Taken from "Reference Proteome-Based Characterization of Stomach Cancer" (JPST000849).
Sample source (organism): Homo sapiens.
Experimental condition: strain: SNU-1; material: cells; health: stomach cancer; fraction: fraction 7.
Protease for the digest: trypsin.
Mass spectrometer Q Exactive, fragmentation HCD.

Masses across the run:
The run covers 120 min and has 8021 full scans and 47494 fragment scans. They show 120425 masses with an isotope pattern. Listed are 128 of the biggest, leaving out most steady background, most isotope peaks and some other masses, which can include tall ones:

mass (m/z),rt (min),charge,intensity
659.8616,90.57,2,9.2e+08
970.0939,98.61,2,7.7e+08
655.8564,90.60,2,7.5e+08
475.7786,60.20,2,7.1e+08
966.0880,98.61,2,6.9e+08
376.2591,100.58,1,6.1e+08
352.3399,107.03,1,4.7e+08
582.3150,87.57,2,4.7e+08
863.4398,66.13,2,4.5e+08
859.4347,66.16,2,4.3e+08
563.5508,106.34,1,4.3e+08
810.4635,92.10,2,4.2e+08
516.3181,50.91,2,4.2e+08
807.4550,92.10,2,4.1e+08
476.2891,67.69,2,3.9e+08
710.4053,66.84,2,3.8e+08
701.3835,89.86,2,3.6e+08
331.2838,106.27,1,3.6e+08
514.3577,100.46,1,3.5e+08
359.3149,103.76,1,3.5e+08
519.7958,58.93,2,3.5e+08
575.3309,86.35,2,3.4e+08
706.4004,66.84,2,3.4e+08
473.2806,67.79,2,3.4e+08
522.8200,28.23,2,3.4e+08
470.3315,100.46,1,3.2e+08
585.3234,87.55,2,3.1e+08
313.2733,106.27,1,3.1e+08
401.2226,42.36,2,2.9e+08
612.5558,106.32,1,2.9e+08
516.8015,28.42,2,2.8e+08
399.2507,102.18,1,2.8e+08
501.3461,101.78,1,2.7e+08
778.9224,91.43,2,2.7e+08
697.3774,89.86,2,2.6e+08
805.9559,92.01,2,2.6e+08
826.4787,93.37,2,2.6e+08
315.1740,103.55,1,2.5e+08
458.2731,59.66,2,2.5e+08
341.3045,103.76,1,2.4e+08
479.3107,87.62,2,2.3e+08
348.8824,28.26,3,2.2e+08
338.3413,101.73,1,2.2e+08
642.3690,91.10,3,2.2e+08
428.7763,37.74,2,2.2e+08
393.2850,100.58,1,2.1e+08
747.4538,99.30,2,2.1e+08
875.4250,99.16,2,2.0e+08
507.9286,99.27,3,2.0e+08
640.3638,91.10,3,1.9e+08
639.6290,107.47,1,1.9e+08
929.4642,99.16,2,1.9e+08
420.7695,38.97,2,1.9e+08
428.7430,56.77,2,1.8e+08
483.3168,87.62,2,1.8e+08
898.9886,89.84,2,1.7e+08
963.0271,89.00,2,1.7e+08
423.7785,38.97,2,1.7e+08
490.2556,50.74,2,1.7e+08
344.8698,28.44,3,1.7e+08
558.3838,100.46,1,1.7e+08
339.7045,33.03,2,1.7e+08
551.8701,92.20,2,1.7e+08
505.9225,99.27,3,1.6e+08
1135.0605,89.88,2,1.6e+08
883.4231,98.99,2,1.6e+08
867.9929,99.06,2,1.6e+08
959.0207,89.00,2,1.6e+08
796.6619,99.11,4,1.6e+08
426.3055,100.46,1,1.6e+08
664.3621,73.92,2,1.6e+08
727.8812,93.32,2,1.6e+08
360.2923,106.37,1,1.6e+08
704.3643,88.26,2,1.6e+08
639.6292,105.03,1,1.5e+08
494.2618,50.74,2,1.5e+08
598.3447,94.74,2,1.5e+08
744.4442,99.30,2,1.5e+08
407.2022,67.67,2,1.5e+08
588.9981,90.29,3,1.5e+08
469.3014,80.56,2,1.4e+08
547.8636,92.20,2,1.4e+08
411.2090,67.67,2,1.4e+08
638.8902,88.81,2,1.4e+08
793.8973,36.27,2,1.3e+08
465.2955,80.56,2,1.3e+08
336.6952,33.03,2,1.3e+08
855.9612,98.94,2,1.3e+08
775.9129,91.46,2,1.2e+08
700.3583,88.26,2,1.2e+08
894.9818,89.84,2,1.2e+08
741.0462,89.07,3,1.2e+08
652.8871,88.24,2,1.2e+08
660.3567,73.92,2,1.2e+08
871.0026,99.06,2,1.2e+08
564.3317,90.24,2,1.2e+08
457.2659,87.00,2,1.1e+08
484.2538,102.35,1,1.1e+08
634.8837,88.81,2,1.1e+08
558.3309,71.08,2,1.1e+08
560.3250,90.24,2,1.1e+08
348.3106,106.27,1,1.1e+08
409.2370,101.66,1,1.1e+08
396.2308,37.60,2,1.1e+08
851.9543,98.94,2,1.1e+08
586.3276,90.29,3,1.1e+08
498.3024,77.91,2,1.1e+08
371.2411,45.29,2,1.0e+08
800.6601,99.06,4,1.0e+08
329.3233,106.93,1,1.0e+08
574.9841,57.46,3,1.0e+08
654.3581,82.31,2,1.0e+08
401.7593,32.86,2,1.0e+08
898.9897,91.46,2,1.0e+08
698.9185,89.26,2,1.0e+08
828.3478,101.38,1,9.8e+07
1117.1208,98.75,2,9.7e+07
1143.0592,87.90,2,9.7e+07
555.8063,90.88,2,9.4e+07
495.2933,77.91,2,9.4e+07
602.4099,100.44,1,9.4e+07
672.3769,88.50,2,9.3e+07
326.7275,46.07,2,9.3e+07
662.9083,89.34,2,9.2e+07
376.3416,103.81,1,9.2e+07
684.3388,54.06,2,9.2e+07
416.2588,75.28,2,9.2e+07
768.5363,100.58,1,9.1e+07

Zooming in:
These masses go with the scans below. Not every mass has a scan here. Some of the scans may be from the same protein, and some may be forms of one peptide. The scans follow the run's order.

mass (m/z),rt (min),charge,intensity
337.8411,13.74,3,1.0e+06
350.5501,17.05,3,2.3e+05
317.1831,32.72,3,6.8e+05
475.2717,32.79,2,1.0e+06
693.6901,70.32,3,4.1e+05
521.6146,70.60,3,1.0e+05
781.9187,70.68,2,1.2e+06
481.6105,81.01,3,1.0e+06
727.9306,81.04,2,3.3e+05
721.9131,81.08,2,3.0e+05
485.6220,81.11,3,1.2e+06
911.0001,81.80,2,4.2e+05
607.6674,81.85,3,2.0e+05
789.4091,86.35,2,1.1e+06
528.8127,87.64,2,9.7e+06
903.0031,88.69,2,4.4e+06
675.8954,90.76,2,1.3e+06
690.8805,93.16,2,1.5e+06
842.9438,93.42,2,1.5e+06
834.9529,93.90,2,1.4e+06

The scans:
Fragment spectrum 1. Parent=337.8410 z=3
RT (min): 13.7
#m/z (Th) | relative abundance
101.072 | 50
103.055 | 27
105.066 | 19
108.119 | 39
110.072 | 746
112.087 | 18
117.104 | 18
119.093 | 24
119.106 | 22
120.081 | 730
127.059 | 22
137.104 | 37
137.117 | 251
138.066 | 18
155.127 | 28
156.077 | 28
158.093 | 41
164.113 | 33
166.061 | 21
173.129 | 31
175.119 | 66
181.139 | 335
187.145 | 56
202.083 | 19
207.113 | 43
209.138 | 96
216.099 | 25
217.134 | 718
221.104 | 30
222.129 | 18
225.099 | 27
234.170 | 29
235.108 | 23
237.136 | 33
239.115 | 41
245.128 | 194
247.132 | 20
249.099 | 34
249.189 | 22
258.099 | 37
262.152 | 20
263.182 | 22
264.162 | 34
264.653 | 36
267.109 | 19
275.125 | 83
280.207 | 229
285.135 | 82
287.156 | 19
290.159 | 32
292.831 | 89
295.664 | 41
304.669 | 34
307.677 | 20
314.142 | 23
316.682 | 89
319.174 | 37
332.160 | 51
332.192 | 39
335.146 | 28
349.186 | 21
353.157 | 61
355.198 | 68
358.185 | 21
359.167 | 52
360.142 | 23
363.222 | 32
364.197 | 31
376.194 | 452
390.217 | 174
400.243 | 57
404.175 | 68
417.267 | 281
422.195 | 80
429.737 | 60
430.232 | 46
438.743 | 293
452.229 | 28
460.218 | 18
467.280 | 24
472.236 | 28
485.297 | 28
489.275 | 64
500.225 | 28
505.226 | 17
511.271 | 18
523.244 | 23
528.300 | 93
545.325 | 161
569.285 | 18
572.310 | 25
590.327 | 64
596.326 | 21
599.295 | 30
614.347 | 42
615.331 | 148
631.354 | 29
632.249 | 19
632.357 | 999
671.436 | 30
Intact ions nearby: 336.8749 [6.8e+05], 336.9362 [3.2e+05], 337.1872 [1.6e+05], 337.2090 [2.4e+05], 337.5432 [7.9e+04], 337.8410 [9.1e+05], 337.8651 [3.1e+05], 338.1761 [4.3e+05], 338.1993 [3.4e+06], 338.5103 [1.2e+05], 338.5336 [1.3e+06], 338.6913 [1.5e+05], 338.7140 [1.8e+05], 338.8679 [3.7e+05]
Match: FHHTIGGSR (prob. 0.99)
Source protein: Large ribosomal subunit protein eL15 (RPL15, P61313)
Peak labels:
  110.072 imm H
  112.087 imm R-NH3
  120.081 imm F
  158.093 y1-NH3
  175.119 y1
  202.083 internal-GGS
  245.128 y2-NH3
  262.152 y2
  285.135 b2
  287.156 y6-NH3++
  295.664 y6++
  319.174 y3
  358.185 y4-H2O
  359.167 y4-NH3
  364.197 y7++
  376.194 y4
  422.195 b3
  489.275 y5
  505.226 b4-H2O
  523.244 b4
  572.310 y6-H2O
  590.327 y6

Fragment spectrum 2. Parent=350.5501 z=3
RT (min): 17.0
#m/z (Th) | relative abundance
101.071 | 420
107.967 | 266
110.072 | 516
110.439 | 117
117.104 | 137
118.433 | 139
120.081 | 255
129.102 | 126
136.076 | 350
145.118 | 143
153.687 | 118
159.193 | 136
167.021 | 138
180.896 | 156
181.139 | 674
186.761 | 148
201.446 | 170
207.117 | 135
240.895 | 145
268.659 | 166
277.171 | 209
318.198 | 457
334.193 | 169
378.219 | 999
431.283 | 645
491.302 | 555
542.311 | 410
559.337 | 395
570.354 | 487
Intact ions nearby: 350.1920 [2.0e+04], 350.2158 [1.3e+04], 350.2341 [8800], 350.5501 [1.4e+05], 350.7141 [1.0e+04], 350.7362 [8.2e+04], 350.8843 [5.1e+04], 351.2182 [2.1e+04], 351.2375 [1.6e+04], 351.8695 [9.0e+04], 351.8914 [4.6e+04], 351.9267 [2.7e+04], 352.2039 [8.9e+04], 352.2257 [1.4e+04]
Match: R(+6.02)NTLQLHR(+6.02) (prob. 0.99)
Source protein: Large ribosomal subunit protein eL15 (RPL15, P61313)
Peak labels:
  101.071 imm Q
  110.072 imm H
  181.139 y1
  277.171 b2
  318.198 y2
  378.219 b3
  431.283 y3
  491.302 b4
  542.311 y4-NH3
  559.337 y4

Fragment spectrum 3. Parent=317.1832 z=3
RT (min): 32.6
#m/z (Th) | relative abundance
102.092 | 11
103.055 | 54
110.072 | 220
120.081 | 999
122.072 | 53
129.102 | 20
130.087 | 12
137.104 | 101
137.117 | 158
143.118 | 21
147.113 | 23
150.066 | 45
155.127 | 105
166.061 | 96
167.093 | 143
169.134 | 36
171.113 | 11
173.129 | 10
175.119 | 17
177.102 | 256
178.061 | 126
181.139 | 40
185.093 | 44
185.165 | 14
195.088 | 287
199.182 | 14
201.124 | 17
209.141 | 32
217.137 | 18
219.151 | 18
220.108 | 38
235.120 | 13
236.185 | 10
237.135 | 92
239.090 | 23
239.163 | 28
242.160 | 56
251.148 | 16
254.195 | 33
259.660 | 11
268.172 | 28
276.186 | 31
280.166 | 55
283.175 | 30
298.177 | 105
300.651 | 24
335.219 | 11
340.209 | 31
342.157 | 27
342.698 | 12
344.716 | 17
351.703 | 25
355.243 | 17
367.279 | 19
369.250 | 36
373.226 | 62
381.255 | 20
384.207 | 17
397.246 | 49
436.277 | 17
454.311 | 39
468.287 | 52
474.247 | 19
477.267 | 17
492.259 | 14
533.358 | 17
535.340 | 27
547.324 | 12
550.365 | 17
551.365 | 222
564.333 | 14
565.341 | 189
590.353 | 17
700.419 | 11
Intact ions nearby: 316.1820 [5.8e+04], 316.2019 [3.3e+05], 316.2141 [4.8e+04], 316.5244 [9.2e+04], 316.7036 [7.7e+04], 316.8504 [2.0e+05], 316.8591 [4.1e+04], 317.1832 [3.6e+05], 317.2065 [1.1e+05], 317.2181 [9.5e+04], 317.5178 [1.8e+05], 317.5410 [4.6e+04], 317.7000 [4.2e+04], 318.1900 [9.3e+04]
Match: GFGHPSLVK(+8.01) (prob. 0.98)
Source protein: Kynurenine--oxoglutarate transaminase 3 (KYAT3, Q6YP21)
Peak labels:
  110.072 imm H
  120.081 imm F
  137.117 y1-H2O
  155.127 y1
  167.093 internal-GH-CO
  173.129 internal-SL-CO
  177.102 a2
  185.093 internal-PS
  195.088 internal-GH
  201.124 internal-SL
  235.120 internal-HP
  236.185 y2-H2O
  254.195 y2
  276.186 y5++
  298.177 y8+++
  342.157 internal-FGH
  344.716 y6++
  367.279 y3
  373.226 y7++
  397.246 internal-PSLV
  454.311 y4
  533.358 y5-H2O
  551.365 y5

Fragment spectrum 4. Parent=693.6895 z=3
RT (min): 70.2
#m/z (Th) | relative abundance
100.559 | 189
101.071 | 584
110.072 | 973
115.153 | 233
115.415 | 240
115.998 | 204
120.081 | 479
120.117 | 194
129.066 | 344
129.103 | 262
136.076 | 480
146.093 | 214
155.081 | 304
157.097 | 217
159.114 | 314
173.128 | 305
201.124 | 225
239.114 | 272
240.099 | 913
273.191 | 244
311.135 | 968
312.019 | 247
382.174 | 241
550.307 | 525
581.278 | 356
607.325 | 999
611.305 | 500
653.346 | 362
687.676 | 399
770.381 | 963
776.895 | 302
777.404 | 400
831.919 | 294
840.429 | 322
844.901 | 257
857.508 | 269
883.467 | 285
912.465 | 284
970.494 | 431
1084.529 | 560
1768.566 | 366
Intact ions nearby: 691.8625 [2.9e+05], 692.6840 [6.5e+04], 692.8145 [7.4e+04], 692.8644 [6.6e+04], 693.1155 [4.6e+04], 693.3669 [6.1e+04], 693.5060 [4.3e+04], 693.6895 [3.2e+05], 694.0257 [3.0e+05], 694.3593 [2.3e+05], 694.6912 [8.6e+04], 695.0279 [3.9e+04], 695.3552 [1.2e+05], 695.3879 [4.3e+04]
Match: QQAAQAFIHNSLYGPGTNR(+6.02) (prob. 0.90)
Source protein: U3 small nucleolar RNA-associated protein NOL7 (NOL7, Q9UMY1)
Peak labels:
  101.071 a1
  110.072 imm H
  120.081 imm F
  136.076 imm Y
  155.081 internal-GP
  173.128 internal-SL-CO
  201.124 internal-SL
  239.114 b2-H2O
  240.099 b2-NH3
  311.135 b3-NH3
  382.174 b4-NH3
  550.307 y5
  581.278 b6-NH3
  607.325 y6
  611.305 y11++
  687.676 p-H2O+++
  770.381 y7
  776.895 y14++
  777.404 y14++ 13C
  831.919 y15-H2O++
  840.429 b8-H2O
  883.467 y8
  970.494 y9
  1084.529 y10

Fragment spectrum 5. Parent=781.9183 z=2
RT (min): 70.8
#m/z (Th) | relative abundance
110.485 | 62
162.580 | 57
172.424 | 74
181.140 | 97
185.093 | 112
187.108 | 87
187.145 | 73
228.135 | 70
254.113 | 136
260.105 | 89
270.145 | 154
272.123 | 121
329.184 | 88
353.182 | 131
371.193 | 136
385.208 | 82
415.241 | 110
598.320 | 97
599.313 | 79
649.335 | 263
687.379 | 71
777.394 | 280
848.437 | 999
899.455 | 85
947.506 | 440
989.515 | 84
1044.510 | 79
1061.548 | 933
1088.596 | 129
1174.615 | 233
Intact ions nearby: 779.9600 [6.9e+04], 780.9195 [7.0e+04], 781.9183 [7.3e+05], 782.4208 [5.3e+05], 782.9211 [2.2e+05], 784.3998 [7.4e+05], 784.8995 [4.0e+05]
Match: VSTTLNVAQAYYAR(+6.02) (prob. 0.99)
Source protein: Unconventional myosin-Ib (MYO1B, O43795)
Peak labels:
  181.140 y1
  187.108 b2
  228.135 internal-LN
  270.145 b3-H2O
  329.184 internal-TLN
  371.193 b4-H2O
  415.241 y3
  598.320 b6-H2O
  649.335 y5
  777.394 y6
  848.437 y7
  947.506 y8
  1061.548 y9

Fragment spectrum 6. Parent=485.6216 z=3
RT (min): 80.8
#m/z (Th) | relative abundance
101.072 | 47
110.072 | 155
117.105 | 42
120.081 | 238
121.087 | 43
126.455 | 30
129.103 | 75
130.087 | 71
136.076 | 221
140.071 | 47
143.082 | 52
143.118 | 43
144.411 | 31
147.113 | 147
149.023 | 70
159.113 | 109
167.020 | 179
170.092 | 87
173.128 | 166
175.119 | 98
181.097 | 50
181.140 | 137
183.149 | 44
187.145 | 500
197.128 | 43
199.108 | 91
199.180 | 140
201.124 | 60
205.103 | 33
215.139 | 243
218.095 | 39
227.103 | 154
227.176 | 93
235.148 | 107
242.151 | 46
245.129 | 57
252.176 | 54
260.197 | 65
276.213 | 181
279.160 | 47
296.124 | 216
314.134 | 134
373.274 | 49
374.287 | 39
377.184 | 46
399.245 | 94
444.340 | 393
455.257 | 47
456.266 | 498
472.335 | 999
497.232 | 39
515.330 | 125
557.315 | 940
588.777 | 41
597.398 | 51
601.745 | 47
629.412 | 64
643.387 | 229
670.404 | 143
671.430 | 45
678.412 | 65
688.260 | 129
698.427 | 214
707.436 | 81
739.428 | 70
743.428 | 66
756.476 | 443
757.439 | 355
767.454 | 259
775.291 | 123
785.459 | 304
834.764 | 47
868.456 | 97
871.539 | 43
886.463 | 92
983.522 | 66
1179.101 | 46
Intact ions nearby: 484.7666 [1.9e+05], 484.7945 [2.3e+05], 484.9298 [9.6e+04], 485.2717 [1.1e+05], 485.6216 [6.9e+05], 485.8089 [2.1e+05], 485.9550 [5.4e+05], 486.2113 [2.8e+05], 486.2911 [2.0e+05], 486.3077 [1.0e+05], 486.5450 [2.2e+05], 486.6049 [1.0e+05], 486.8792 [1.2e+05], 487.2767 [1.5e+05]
Match: R(+6.02)LPVPESITGFAR(+6.02) (prob. 0.99)
Source protein: CDGSH iron-sulfur domain-containing protein 2 (CISD2, Q8N5K1)
Peak labels:
  120.081 imm F
  121.087 imm F 13C
  173.128 internal-SI-CO
  181.140 y1
  187.145 internal-IT-CO
  197.128 internal-PV
  199.108 internal-PE-CO
  201.124 internal-SI
  215.139 internal-IT
  227.103 internal-PE
  235.148 y2-NH3
  252.176 y2
  276.213 b2
  279.160 y5++
  296.124 internal-PES-H2O
  314.134 internal-PES
  377.184 internal-TGFA
  399.245 y3
  444.340 a4
  456.266 y4
  472.335 b4
  557.315 y5
  670.404 y6
  698.427 b6
  739.428 y7-H2O
  757.439 y7
  767.454 b7-H2O
  785.459 b7
  868.456 y8-H2O
  886.463 y8
  983.522 y9

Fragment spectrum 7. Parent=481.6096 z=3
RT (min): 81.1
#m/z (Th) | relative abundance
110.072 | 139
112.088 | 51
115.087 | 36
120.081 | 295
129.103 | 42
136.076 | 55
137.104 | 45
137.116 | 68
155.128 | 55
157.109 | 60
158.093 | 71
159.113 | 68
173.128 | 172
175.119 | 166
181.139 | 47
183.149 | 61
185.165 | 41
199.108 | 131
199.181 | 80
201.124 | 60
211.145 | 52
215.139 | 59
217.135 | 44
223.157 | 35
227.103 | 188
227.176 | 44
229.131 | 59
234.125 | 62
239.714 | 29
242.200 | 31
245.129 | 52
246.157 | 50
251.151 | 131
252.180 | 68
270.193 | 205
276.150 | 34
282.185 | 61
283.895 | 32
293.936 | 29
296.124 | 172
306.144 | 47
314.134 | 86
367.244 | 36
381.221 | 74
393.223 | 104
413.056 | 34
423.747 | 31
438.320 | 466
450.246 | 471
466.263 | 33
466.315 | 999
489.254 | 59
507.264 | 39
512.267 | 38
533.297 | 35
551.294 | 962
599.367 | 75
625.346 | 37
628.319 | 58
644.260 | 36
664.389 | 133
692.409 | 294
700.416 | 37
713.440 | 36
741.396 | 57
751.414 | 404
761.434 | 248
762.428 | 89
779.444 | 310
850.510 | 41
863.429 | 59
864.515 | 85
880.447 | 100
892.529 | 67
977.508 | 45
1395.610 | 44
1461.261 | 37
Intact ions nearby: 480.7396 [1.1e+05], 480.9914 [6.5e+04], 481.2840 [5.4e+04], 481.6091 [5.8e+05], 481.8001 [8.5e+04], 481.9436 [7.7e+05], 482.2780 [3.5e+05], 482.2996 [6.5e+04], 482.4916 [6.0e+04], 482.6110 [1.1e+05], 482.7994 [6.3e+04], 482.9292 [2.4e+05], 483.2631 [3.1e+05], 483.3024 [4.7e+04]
Match: RLPVPESITGFAR (prob. 0.99)
Source protein: CDGSH iron-sulfur domain-containing protein 2 (CISD2, Q8N5K1)
Peak labels:
  112.088 imm R-NH3
  120.081 imm F
  157.109 y1-H2O
  158.093 y1-NH3
  173.128 internal-SI-CO
  175.119 y1
  183.149 internal-LP-CO
  199.108 internal-PE-CO
  201.124 internal-SI
  211.145 internal-LP
  215.139 internal-IT
  227.103 internal-PE
  229.131 y2-NH3
  242.200 a2
  246.157 y2
  252.180 b2-H2O
  270.193 b2
  276.150 y5++
  282.185 b5++
  296.124 internal-PES-H2O
  306.144 internal-TGF
  314.134 internal-PES
  367.244 b3
  381.221 b7-H2O++
  393.223 y3
  438.320 a4
  450.246 y4
  466.315 b4
  489.254 y9++
  551.294 y5
  664.389 y6
  692.409 b6
  751.414 y7
  761.434 b7-H2O
  762.428 b7-NH3
  779.444 b7
  863.429 y8-NH3
  880.447 y8
  892.529 b8
  977.508 y9

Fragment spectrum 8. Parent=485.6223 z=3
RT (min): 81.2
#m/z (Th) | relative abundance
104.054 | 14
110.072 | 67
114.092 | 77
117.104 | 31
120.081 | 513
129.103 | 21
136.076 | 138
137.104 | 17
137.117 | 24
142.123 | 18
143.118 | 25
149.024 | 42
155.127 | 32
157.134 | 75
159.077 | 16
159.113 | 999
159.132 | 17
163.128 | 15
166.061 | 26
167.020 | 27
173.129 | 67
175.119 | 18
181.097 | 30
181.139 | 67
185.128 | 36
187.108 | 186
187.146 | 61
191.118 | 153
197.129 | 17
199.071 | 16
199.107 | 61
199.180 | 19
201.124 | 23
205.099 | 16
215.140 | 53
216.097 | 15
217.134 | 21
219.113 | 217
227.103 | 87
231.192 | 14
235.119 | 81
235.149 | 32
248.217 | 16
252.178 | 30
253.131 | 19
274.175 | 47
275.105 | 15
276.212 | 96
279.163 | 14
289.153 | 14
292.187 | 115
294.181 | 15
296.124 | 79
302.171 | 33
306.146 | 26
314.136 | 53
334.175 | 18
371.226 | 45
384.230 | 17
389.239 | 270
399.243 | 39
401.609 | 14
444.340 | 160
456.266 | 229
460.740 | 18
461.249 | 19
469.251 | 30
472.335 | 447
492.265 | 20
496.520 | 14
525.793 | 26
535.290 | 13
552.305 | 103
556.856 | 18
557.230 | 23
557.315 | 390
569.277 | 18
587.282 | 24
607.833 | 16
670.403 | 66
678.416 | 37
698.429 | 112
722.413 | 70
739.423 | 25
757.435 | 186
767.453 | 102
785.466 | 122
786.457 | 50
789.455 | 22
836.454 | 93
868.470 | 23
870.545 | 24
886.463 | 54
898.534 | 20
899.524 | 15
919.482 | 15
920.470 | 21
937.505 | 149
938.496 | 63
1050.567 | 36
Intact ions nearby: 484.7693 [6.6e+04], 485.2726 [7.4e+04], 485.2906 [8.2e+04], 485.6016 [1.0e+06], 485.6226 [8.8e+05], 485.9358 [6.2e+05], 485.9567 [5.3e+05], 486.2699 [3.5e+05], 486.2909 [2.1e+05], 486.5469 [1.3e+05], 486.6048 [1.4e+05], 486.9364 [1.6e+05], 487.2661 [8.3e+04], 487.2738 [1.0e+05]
Same precursor as scan 6 and at about the same time. The peaks in common include scan 6's y2, y3, y4, y5, y5++, y6, y7 and y8.
Match: R(+6.02)LPVPESITGFAR(+6.02) (prob. 0.99)
Source protein: CDGSH iron-sulfur domain-containing protein 2 (CISD2, Q8N5K1)
Peak labels:
  120.081 imm F
  163.128 y1-H2O
  181.139 y1
  235.149 y2-NH3
  248.217 a2
  252.178 y2
  276.212 b2
  279.163 y5++
  294.181 internal-PVP
  296.124 internal-PES-H2O
  302.171 internal-SIT
  306.146 internal-TGF
  314.136 internal-PES
  384.230 b7-H2O++
  399.243 y3
  444.340 a4
  456.266 y4
  472.335 b4
  492.265 y9++
  557.315 y5
  670.403 y6
  698.429 b6
  739.423 y7-H2O
  757.435 y7
  767.453 b7-H2O
  785.466 b7
  868.470 y8-H2O
  886.463 y8
  898.534 b8

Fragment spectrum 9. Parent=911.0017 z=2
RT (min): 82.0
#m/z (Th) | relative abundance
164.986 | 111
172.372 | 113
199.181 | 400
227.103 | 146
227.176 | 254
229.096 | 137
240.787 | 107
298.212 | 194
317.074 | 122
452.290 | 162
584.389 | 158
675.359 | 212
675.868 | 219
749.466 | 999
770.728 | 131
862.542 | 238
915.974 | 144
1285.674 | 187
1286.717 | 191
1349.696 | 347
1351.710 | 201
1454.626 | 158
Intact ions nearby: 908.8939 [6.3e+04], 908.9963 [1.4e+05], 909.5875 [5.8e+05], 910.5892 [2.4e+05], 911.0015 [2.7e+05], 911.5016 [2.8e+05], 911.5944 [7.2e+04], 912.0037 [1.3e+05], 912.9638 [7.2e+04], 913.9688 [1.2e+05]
Match: IIASSPEM(+15.99)NLPTVSALR(+6.02) (prob. 0.90)
Source protein: Pyrroline-5-carboxylate reductase 2 (PYCR2, Q96C36)
Peak labels:
  199.181 a2
  227.103 internal-PE
  227.176 b2
  298.212 b3
  452.290 y4
  675.359 y12++
  749.466 y7
  862.542 y8
  1349.696 y12
  1351.710 b13-H2O

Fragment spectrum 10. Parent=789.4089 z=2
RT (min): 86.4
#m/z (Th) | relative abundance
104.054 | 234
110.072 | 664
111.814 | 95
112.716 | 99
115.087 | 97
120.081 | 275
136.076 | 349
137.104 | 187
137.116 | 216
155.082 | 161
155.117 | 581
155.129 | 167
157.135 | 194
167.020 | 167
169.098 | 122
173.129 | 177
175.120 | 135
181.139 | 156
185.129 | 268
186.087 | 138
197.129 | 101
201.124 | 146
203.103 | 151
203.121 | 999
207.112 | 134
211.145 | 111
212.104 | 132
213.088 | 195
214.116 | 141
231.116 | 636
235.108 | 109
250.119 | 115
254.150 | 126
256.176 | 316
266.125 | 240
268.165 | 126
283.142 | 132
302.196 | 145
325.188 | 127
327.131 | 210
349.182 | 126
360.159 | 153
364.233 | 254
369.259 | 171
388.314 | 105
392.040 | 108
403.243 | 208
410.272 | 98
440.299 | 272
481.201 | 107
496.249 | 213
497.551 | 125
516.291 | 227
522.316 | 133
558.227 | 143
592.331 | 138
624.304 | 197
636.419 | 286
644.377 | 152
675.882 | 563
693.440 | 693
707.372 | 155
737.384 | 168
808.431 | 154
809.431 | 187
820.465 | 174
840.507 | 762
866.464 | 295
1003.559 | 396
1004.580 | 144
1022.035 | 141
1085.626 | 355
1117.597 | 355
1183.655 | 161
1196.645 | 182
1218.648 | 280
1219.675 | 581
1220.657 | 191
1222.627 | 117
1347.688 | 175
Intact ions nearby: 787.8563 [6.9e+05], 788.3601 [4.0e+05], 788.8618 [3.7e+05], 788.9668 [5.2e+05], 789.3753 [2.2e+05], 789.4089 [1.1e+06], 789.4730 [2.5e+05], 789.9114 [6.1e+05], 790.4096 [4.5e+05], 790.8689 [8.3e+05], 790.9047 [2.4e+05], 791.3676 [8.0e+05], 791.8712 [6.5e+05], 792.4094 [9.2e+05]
Match: VMETNYFGPVALTK(+8.01) (prob. 0.99)
Source protein: Dehydrogenase/reductase SDR family member 7B (DHRS7B, Q6IAN0)
Peak labels:
  104.054 imm M
  120.081 imm F
  136.076 imm Y
  137.116 y1-H2O
  155.129 y1
  203.121 a2
  231.116 b2
  254.150 internal-GPV
  256.176 y2
  268.165 internal-PVA
  325.188 internal-GPVA
  360.159 b3
  369.259 y3
  440.299 y4
  558.227 b5-NH3
  636.419 y6
  693.440 y7
  840.507 y8
  1003.559 y9
  1117.597 y10
  1218.648 y11
  1347.688 y12

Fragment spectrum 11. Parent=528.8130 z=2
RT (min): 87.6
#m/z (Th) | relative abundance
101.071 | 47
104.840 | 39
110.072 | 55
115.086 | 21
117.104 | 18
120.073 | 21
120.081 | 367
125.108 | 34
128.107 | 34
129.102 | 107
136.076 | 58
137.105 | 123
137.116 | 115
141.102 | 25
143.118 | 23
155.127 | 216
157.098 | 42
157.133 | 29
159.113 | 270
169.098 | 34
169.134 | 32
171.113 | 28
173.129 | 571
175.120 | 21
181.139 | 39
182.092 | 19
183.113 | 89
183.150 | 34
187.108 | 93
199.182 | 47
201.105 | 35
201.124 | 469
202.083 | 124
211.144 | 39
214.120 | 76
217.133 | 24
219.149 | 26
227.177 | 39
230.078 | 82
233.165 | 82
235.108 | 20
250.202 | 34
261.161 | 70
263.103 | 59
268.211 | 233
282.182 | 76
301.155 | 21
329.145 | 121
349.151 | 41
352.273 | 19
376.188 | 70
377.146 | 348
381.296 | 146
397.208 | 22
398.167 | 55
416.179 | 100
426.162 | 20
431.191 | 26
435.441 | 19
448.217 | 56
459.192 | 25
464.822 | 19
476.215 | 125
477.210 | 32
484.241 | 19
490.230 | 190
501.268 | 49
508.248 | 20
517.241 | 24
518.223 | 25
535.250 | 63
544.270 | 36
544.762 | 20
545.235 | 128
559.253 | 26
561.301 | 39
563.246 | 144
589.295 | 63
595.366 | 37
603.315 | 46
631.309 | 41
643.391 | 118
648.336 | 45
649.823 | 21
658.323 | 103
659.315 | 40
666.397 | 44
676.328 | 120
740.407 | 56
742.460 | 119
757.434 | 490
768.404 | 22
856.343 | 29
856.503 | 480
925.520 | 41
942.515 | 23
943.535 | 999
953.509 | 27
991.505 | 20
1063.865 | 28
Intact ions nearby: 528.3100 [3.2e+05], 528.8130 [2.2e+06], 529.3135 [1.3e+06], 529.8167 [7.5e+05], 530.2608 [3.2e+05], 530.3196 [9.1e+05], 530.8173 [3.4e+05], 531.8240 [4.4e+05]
Match: ISVNDFIIK(+8.01) (prob. 0.99)
Source protein: Dihydrolipoyllysine-residue acetyltransferase component of pyruvate dehydrogenase complex, mitochondrial (DLAT, P10515)
Peak labels:
  120.081 imm F
  137.116 y1-H2O
  155.127 y1
  159.113 internal-SV-CO
  169.098 internal-SV-H2O
  173.129 a2
  183.113 b2-H2O
  187.108 internal-SV
  199.182 internal-II-CO
  201.124 b2
  202.083 internal-ND-CO
  214.120 internal-VN
  227.177 internal-II
  230.078 internal-ND
  233.165 internal-FI-CO
  235.108 internal-DF-CO
  250.202 y2-H2O
  261.161 internal-FI
  263.103 internal-DF
  268.211 y2
  282.182 b3-H2O
  329.145 internal-VND
  376.188 internal-DFI
  377.146 internal-NDF
  381.296 y3
  397.208 b4-NH3
  416.179 internal-SVND
  476.215 internal-VNDF
  490.230 internal-NDFI
  643.391 y5
  648.336 a6
  658.323 b6-H2O
  676.328 b6
  740.407 y6-NH3
  757.434 y6
  856.503 y7
  925.520 y8-H2O
  943.535 y8

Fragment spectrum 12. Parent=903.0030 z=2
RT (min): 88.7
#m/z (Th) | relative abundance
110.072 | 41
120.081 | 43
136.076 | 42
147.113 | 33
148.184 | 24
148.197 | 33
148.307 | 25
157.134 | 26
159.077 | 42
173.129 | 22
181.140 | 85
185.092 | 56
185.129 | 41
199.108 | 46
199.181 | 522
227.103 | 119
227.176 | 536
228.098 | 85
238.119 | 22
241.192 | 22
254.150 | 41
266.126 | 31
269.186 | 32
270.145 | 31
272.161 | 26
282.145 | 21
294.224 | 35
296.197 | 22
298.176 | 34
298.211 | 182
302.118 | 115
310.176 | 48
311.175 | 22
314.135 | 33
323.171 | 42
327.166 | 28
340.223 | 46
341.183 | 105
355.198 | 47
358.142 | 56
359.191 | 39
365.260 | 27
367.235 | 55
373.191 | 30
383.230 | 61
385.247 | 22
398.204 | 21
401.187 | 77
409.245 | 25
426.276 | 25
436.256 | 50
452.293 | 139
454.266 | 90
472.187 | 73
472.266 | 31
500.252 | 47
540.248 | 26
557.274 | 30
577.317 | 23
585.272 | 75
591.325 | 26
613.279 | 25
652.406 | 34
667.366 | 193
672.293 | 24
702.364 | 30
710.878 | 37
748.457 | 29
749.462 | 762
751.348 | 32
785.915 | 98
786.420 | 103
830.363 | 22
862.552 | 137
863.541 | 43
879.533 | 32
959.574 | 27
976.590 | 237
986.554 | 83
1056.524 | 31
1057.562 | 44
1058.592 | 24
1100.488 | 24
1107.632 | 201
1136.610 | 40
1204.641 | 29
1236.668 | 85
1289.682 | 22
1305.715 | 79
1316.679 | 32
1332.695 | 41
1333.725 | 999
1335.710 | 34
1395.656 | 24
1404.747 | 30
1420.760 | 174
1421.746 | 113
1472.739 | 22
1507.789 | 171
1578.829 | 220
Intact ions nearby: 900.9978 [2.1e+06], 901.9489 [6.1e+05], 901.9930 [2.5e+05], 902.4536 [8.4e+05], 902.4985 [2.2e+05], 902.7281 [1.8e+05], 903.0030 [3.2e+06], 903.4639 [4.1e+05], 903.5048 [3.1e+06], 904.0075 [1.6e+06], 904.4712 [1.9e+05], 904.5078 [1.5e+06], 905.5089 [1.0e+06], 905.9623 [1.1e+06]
Relative to scan 9, this peptide measures about 16.00 Da lighter. Shared peaks include that scan's b2, b3, y4, y7 and y8. Moved by the same mass, divided by the ion's charge: scan 9's y12 to 1333.725, y12++ to 667.366.
Match: IIASSPEMNLPTVSALR(+6.02) (prob. 0.99)
Source protein: Pyrroline-5-carboxylate reductase 2 (PYCR2, Q96C36)
Peak labels:
  157.134 internal-IA-CO
  159.077 internal-AS
  181.140 y1
  185.092 internal-SP
  185.129 internal-IA
  199.108 internal-PT
  199.181 a2
  227.103 internal-PE
  227.176 b2
  254.150 internal-IAS-H2O
  272.161 internal-IAS
  294.224 y2
  298.176 internal-PTV
  298.211 b3
  314.135 internal-SPE
  358.142 internal-PEM
  359.191 internal-IASS
  365.260 y3
  367.235 b4-H2O
  385.247 b4
  452.293 y4
  454.266 b5-H2O
  472.187 internal-PEMN
  585.272 internal-PEMNL
  652.406 y6
  667.366 y12++
  702.364 y13-NH3++
  710.878 y13++
  749.462 y7
  862.552 y8
  976.590 y9
  1107.632 y10
  1236.668 y11
  1333.725 y12
  1335.710 b13-H2O
  1420.760 y13
  1507.789 y14
  1578.829 y15

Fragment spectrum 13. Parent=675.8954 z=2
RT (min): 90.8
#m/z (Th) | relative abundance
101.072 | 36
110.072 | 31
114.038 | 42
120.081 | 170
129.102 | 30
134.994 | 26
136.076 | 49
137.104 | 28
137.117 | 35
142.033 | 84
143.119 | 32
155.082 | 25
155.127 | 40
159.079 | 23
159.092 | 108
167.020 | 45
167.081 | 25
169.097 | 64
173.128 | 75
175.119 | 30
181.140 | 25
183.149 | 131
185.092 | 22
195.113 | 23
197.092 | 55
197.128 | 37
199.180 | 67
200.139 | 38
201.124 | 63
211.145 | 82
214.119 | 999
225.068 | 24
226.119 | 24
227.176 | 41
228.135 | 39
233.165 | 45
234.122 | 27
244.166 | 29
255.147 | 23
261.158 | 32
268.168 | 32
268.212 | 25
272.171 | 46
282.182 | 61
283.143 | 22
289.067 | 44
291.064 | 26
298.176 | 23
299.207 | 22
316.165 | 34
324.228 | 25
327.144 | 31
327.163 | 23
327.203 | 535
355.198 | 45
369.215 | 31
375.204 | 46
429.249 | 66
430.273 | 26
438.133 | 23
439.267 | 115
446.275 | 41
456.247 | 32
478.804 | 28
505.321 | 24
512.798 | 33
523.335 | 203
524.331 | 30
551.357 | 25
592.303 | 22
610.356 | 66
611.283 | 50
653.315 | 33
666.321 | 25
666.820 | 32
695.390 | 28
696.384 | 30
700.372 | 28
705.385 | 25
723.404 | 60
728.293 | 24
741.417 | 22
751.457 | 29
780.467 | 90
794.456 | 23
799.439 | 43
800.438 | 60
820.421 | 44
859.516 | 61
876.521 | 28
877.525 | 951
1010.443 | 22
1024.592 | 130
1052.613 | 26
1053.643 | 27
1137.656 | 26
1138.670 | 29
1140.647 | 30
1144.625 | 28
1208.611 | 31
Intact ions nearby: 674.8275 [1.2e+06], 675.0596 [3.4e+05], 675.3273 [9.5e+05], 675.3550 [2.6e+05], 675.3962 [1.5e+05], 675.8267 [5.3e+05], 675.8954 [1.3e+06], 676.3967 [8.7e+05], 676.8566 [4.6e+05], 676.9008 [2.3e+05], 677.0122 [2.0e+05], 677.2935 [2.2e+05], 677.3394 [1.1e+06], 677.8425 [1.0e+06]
Match: VNLFPGLSPSALK(+8.01) (prob. 0.99)
Source protein: 182 kDa tankyrase-1-binding protein (TNKS1BP1, Q9C0C2)
Peak labels:
  120.081 imm F
  137.117 y1-H2O
  155.082 internal-PG
  155.127 y1
  167.081 internal-SP-H2O
  173.128 internal-LS-CO
  185.092 internal-SP
  197.092 b2-NH3
  200.139 internal-NL-CO
  201.124 internal-LS
  214.119 b2
  228.135 internal-NL
  233.165 internal-LF-CO
  261.158 internal-LF
  268.168 internal-PGL
  268.212 y2
  298.176 internal-LSP
  299.207 a3
  327.203 b3
  355.198 internal-PGLS
  369.215 internal-PSAL
  375.204 internal-NLF
  439.267 y9++
  505.321 y5-H2O
  512.798 y10++
  523.335 y5
  610.356 y6
  741.417 b7
  780.467 y8
  859.516 y9-H2O
  877.525 y9
  1024.592 y10
  1137.656 y11

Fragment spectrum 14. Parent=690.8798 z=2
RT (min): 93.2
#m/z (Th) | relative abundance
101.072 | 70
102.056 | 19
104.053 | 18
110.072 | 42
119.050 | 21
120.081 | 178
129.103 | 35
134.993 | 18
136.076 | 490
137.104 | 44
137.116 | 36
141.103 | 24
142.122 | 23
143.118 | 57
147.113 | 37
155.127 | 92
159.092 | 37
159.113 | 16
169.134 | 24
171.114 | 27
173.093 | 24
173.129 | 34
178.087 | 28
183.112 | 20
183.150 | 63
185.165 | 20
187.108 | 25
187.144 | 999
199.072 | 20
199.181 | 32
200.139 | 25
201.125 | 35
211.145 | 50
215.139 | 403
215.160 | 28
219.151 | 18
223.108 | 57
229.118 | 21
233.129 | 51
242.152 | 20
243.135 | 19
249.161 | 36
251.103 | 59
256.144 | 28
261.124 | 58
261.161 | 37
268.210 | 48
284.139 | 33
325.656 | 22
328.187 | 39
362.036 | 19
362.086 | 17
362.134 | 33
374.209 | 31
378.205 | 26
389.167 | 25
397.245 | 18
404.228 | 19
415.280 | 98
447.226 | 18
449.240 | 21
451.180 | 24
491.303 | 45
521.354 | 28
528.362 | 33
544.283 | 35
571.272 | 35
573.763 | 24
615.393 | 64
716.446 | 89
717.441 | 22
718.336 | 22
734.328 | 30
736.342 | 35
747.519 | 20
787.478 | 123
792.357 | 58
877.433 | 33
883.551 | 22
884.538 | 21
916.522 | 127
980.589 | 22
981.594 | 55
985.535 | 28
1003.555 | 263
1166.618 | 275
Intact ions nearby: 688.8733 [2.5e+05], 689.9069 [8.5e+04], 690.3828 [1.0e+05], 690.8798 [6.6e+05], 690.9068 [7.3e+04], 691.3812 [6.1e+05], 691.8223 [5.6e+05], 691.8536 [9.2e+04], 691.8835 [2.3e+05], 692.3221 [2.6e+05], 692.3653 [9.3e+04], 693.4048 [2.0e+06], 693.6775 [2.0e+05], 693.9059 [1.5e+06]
Match: TLYSEATSLFIK(+8.01) (prob. 0.99)
Source protein: Acyl-coenzyme A thioesterase THEM4 (THEM4, Q5T1C6)
Peak labels:
  102.056 imm E
  120.081 imm F
  136.076 imm Y
  137.116 y1-H2O
  155.127 y1
  173.093 internal-AT
  173.129 internal-SL-CO
  183.112 internal-SL-H2O
  187.144 a2
  201.125 internal-SL
  215.139 b2
  223.108 internal-YS-CO
  251.103 internal-YS
  261.161 internal-LF
  268.210 y2
  378.205 b3
  389.167 internal-SEAT
  415.280 y3
  447.226 b4-H2O
  449.240 internal-TSLF
  451.180 internal-YSEA
  528.362 y4
  615.393 y5
  716.446 y6
  787.478 y7
  916.522 y8
  985.535 y9-H2O
  1003.555 y9
  1166.618 y10

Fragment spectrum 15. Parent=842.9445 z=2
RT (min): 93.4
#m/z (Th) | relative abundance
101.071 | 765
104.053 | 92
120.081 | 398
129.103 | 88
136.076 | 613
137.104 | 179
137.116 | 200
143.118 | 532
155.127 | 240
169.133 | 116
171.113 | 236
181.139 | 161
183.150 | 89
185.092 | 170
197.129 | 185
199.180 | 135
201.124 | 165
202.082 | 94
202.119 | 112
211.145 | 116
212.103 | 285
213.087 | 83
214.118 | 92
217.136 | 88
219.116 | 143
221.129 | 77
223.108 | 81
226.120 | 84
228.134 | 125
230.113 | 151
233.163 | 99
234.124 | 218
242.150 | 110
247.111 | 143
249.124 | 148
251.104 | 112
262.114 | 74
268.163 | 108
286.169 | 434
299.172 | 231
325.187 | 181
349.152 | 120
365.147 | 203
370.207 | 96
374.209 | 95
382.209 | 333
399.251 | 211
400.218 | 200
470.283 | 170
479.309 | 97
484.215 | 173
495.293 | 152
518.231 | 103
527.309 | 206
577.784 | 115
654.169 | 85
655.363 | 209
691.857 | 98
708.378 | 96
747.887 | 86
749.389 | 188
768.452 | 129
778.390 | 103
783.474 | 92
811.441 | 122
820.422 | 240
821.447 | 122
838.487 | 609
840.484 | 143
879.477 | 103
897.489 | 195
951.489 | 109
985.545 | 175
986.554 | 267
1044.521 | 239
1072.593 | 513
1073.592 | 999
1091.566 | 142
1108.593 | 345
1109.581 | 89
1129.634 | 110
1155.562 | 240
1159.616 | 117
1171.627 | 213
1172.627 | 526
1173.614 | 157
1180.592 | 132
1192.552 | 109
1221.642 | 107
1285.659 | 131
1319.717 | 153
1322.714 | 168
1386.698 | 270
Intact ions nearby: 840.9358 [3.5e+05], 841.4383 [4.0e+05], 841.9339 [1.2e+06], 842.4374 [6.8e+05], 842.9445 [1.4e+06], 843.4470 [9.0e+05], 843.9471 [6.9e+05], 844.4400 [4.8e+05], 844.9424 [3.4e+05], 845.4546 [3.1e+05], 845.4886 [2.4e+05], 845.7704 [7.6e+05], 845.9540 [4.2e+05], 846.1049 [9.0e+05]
Match: AVQTLQM(+15.99)ELQQIMK(+8.01) (prob. 0.99)
Source protein: Glutamine--fructose-6-phosphate aminotransferase [isomerizing] 1 (GFPT1, Q06210)
Peak labels:
  101.071 imm Q
  104.053 imm M
  137.116 y1-H2O
  143.118 a2
  155.127 y1
  171.113 b2
  286.169 y2
  299.172 b3
  370.207 internal-LQQ
  382.209 b4-H2O
  399.251 y3
  400.218 b4
  495.293 b5-H2O
  518.231 internal-LQM(+15.99)E
  527.309 y4
  577.784 y9-H2O++
  655.363 y5
  749.389 y12-NH3++
  768.452 y6
  879.477 y7-H2O
  897.489 y7
  1044.521 y8
  1108.593 y9-CH4SO
  1155.562 y9-NH3
  1285.659 y10
  1322.714 y11-CH4SO
  1386.698 y11

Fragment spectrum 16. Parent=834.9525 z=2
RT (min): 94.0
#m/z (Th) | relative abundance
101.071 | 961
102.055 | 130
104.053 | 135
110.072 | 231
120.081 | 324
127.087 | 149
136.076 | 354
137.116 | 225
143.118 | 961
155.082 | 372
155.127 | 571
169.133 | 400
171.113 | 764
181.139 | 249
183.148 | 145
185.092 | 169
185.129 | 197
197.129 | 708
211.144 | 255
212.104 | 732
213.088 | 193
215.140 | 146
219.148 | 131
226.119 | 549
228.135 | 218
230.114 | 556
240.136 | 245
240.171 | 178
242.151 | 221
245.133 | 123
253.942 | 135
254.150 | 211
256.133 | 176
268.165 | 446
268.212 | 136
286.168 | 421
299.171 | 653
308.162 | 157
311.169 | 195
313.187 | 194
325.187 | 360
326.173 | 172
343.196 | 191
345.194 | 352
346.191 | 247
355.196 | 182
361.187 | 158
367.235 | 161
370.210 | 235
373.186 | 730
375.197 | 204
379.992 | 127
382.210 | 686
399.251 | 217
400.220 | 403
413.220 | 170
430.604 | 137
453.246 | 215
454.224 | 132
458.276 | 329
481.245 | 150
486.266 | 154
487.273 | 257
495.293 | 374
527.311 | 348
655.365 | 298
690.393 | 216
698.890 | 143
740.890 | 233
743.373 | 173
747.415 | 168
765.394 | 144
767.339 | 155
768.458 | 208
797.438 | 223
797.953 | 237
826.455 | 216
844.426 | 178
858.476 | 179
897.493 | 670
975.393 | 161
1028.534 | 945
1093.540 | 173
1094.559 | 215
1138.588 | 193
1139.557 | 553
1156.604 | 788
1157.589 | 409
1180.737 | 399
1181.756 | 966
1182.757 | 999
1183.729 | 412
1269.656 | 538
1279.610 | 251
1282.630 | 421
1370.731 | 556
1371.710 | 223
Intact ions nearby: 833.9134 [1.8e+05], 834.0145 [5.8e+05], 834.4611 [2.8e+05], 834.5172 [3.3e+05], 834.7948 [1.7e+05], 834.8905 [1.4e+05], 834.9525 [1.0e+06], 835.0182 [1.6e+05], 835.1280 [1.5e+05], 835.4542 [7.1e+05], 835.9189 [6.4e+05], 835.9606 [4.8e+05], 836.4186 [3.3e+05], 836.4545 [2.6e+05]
Against scan 15, the neutral mass is about 15.98 Da lighter. Recurring here: scan 15's b4, y1, y2, y3, y4, y5, y6 and y7. Shifted by that mass: that scan's y8 to 1028.534, y11 to 1370.731.
Match: AVQTLQMELQQIMK(+8.01) (prob. 0.99)
Source protein: Glutamine--fructose-6-phosphate aminotransferase [isomerizing] 1 (GFPT1, Q06210)
Peak labels:
  101.071 imm Q
  102.055 imm E
  104.053 imm M
  137.116 y1-H2O
  143.118 a2
  155.127 y1
  171.113 b2
  286.168 y2
  299.171 b3
  325.187 internal-QTL-H2O
  343.196 internal-QTL
  370.210 internal-LQQ
  382.210 b4-H2O
  399.251 y3
  400.220 b4
  495.293 b5-H2O
  527.311 y4
  655.365 y5
  740.890 y12-H2O++
  768.458 y6
  897.493 y7
  1028.534 y8
  1138.588 y9-H2O
  1139.557 y9-NH3
  1156.604 y9
  1370.731 y11

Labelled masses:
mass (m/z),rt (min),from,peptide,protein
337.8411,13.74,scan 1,FHHTIGGSR,RPL15
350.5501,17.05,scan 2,R(+6.02)NTLQLHR(+6.02),RPL15
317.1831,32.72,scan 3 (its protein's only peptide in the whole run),GFGHPSLVK(+8.01),KYAT3 (rests on one peptide)
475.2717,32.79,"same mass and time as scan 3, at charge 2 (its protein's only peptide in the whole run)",GFGHPSLVK(+8.01),KYAT3 (rests on one peptide)
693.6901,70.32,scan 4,QQAAQAFIHNSLYGPGTNR(+6.02),NOL7
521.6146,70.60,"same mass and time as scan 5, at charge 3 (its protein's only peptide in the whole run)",VSTTLNVAQAYYAR(+6.02),MYO1B (rests on one peptide)
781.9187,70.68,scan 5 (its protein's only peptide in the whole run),VSTTLNVAQAYYAR(+6.02),MYO1B (rests on one peptide)
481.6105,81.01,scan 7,RLPVPESITGFAR,CISD2
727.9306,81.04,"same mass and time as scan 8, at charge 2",R(+6.02)LPVPESITGFAR(+6.02),CISD2
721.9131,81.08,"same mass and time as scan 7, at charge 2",RLPVPESITGFAR,CISD2
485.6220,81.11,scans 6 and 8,R(+6.02)LPVPESITGFAR(+6.02),CISD2
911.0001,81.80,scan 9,IIASSPEM(+15.99)NLPTVSALR(+6.02),PYCR2
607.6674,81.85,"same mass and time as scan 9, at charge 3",IIASSPEM(+15.99)NLPTVSALR(+6.02),PYCR2
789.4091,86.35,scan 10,VMETNYFGPVALTK(+8.01),DHRS7B
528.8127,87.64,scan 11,ISVNDFIIK(+8.01),DLAT
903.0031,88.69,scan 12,IIASSPEMNLPTVSALR(+6.02),PYCR2
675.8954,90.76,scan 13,VNLFPGLSPSALK(+8.01),TNKS1BP1
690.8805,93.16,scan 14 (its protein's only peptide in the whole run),TLYSEATSLFIK(+8.01),THEM4 (rests on one peptide)
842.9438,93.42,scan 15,AVQTLQM(+15.99)ELQQIMK(+8.01),GFPT1
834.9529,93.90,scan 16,AVQTLQMELQQIMK(+8.01),GFPT1

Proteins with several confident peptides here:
- Scans 1 and 2: 2 peptides of Large ribosomal subunit protein eL15 (RPL15, P61313). These scans cover residues 180-188 and 195-202 of its 204 residues.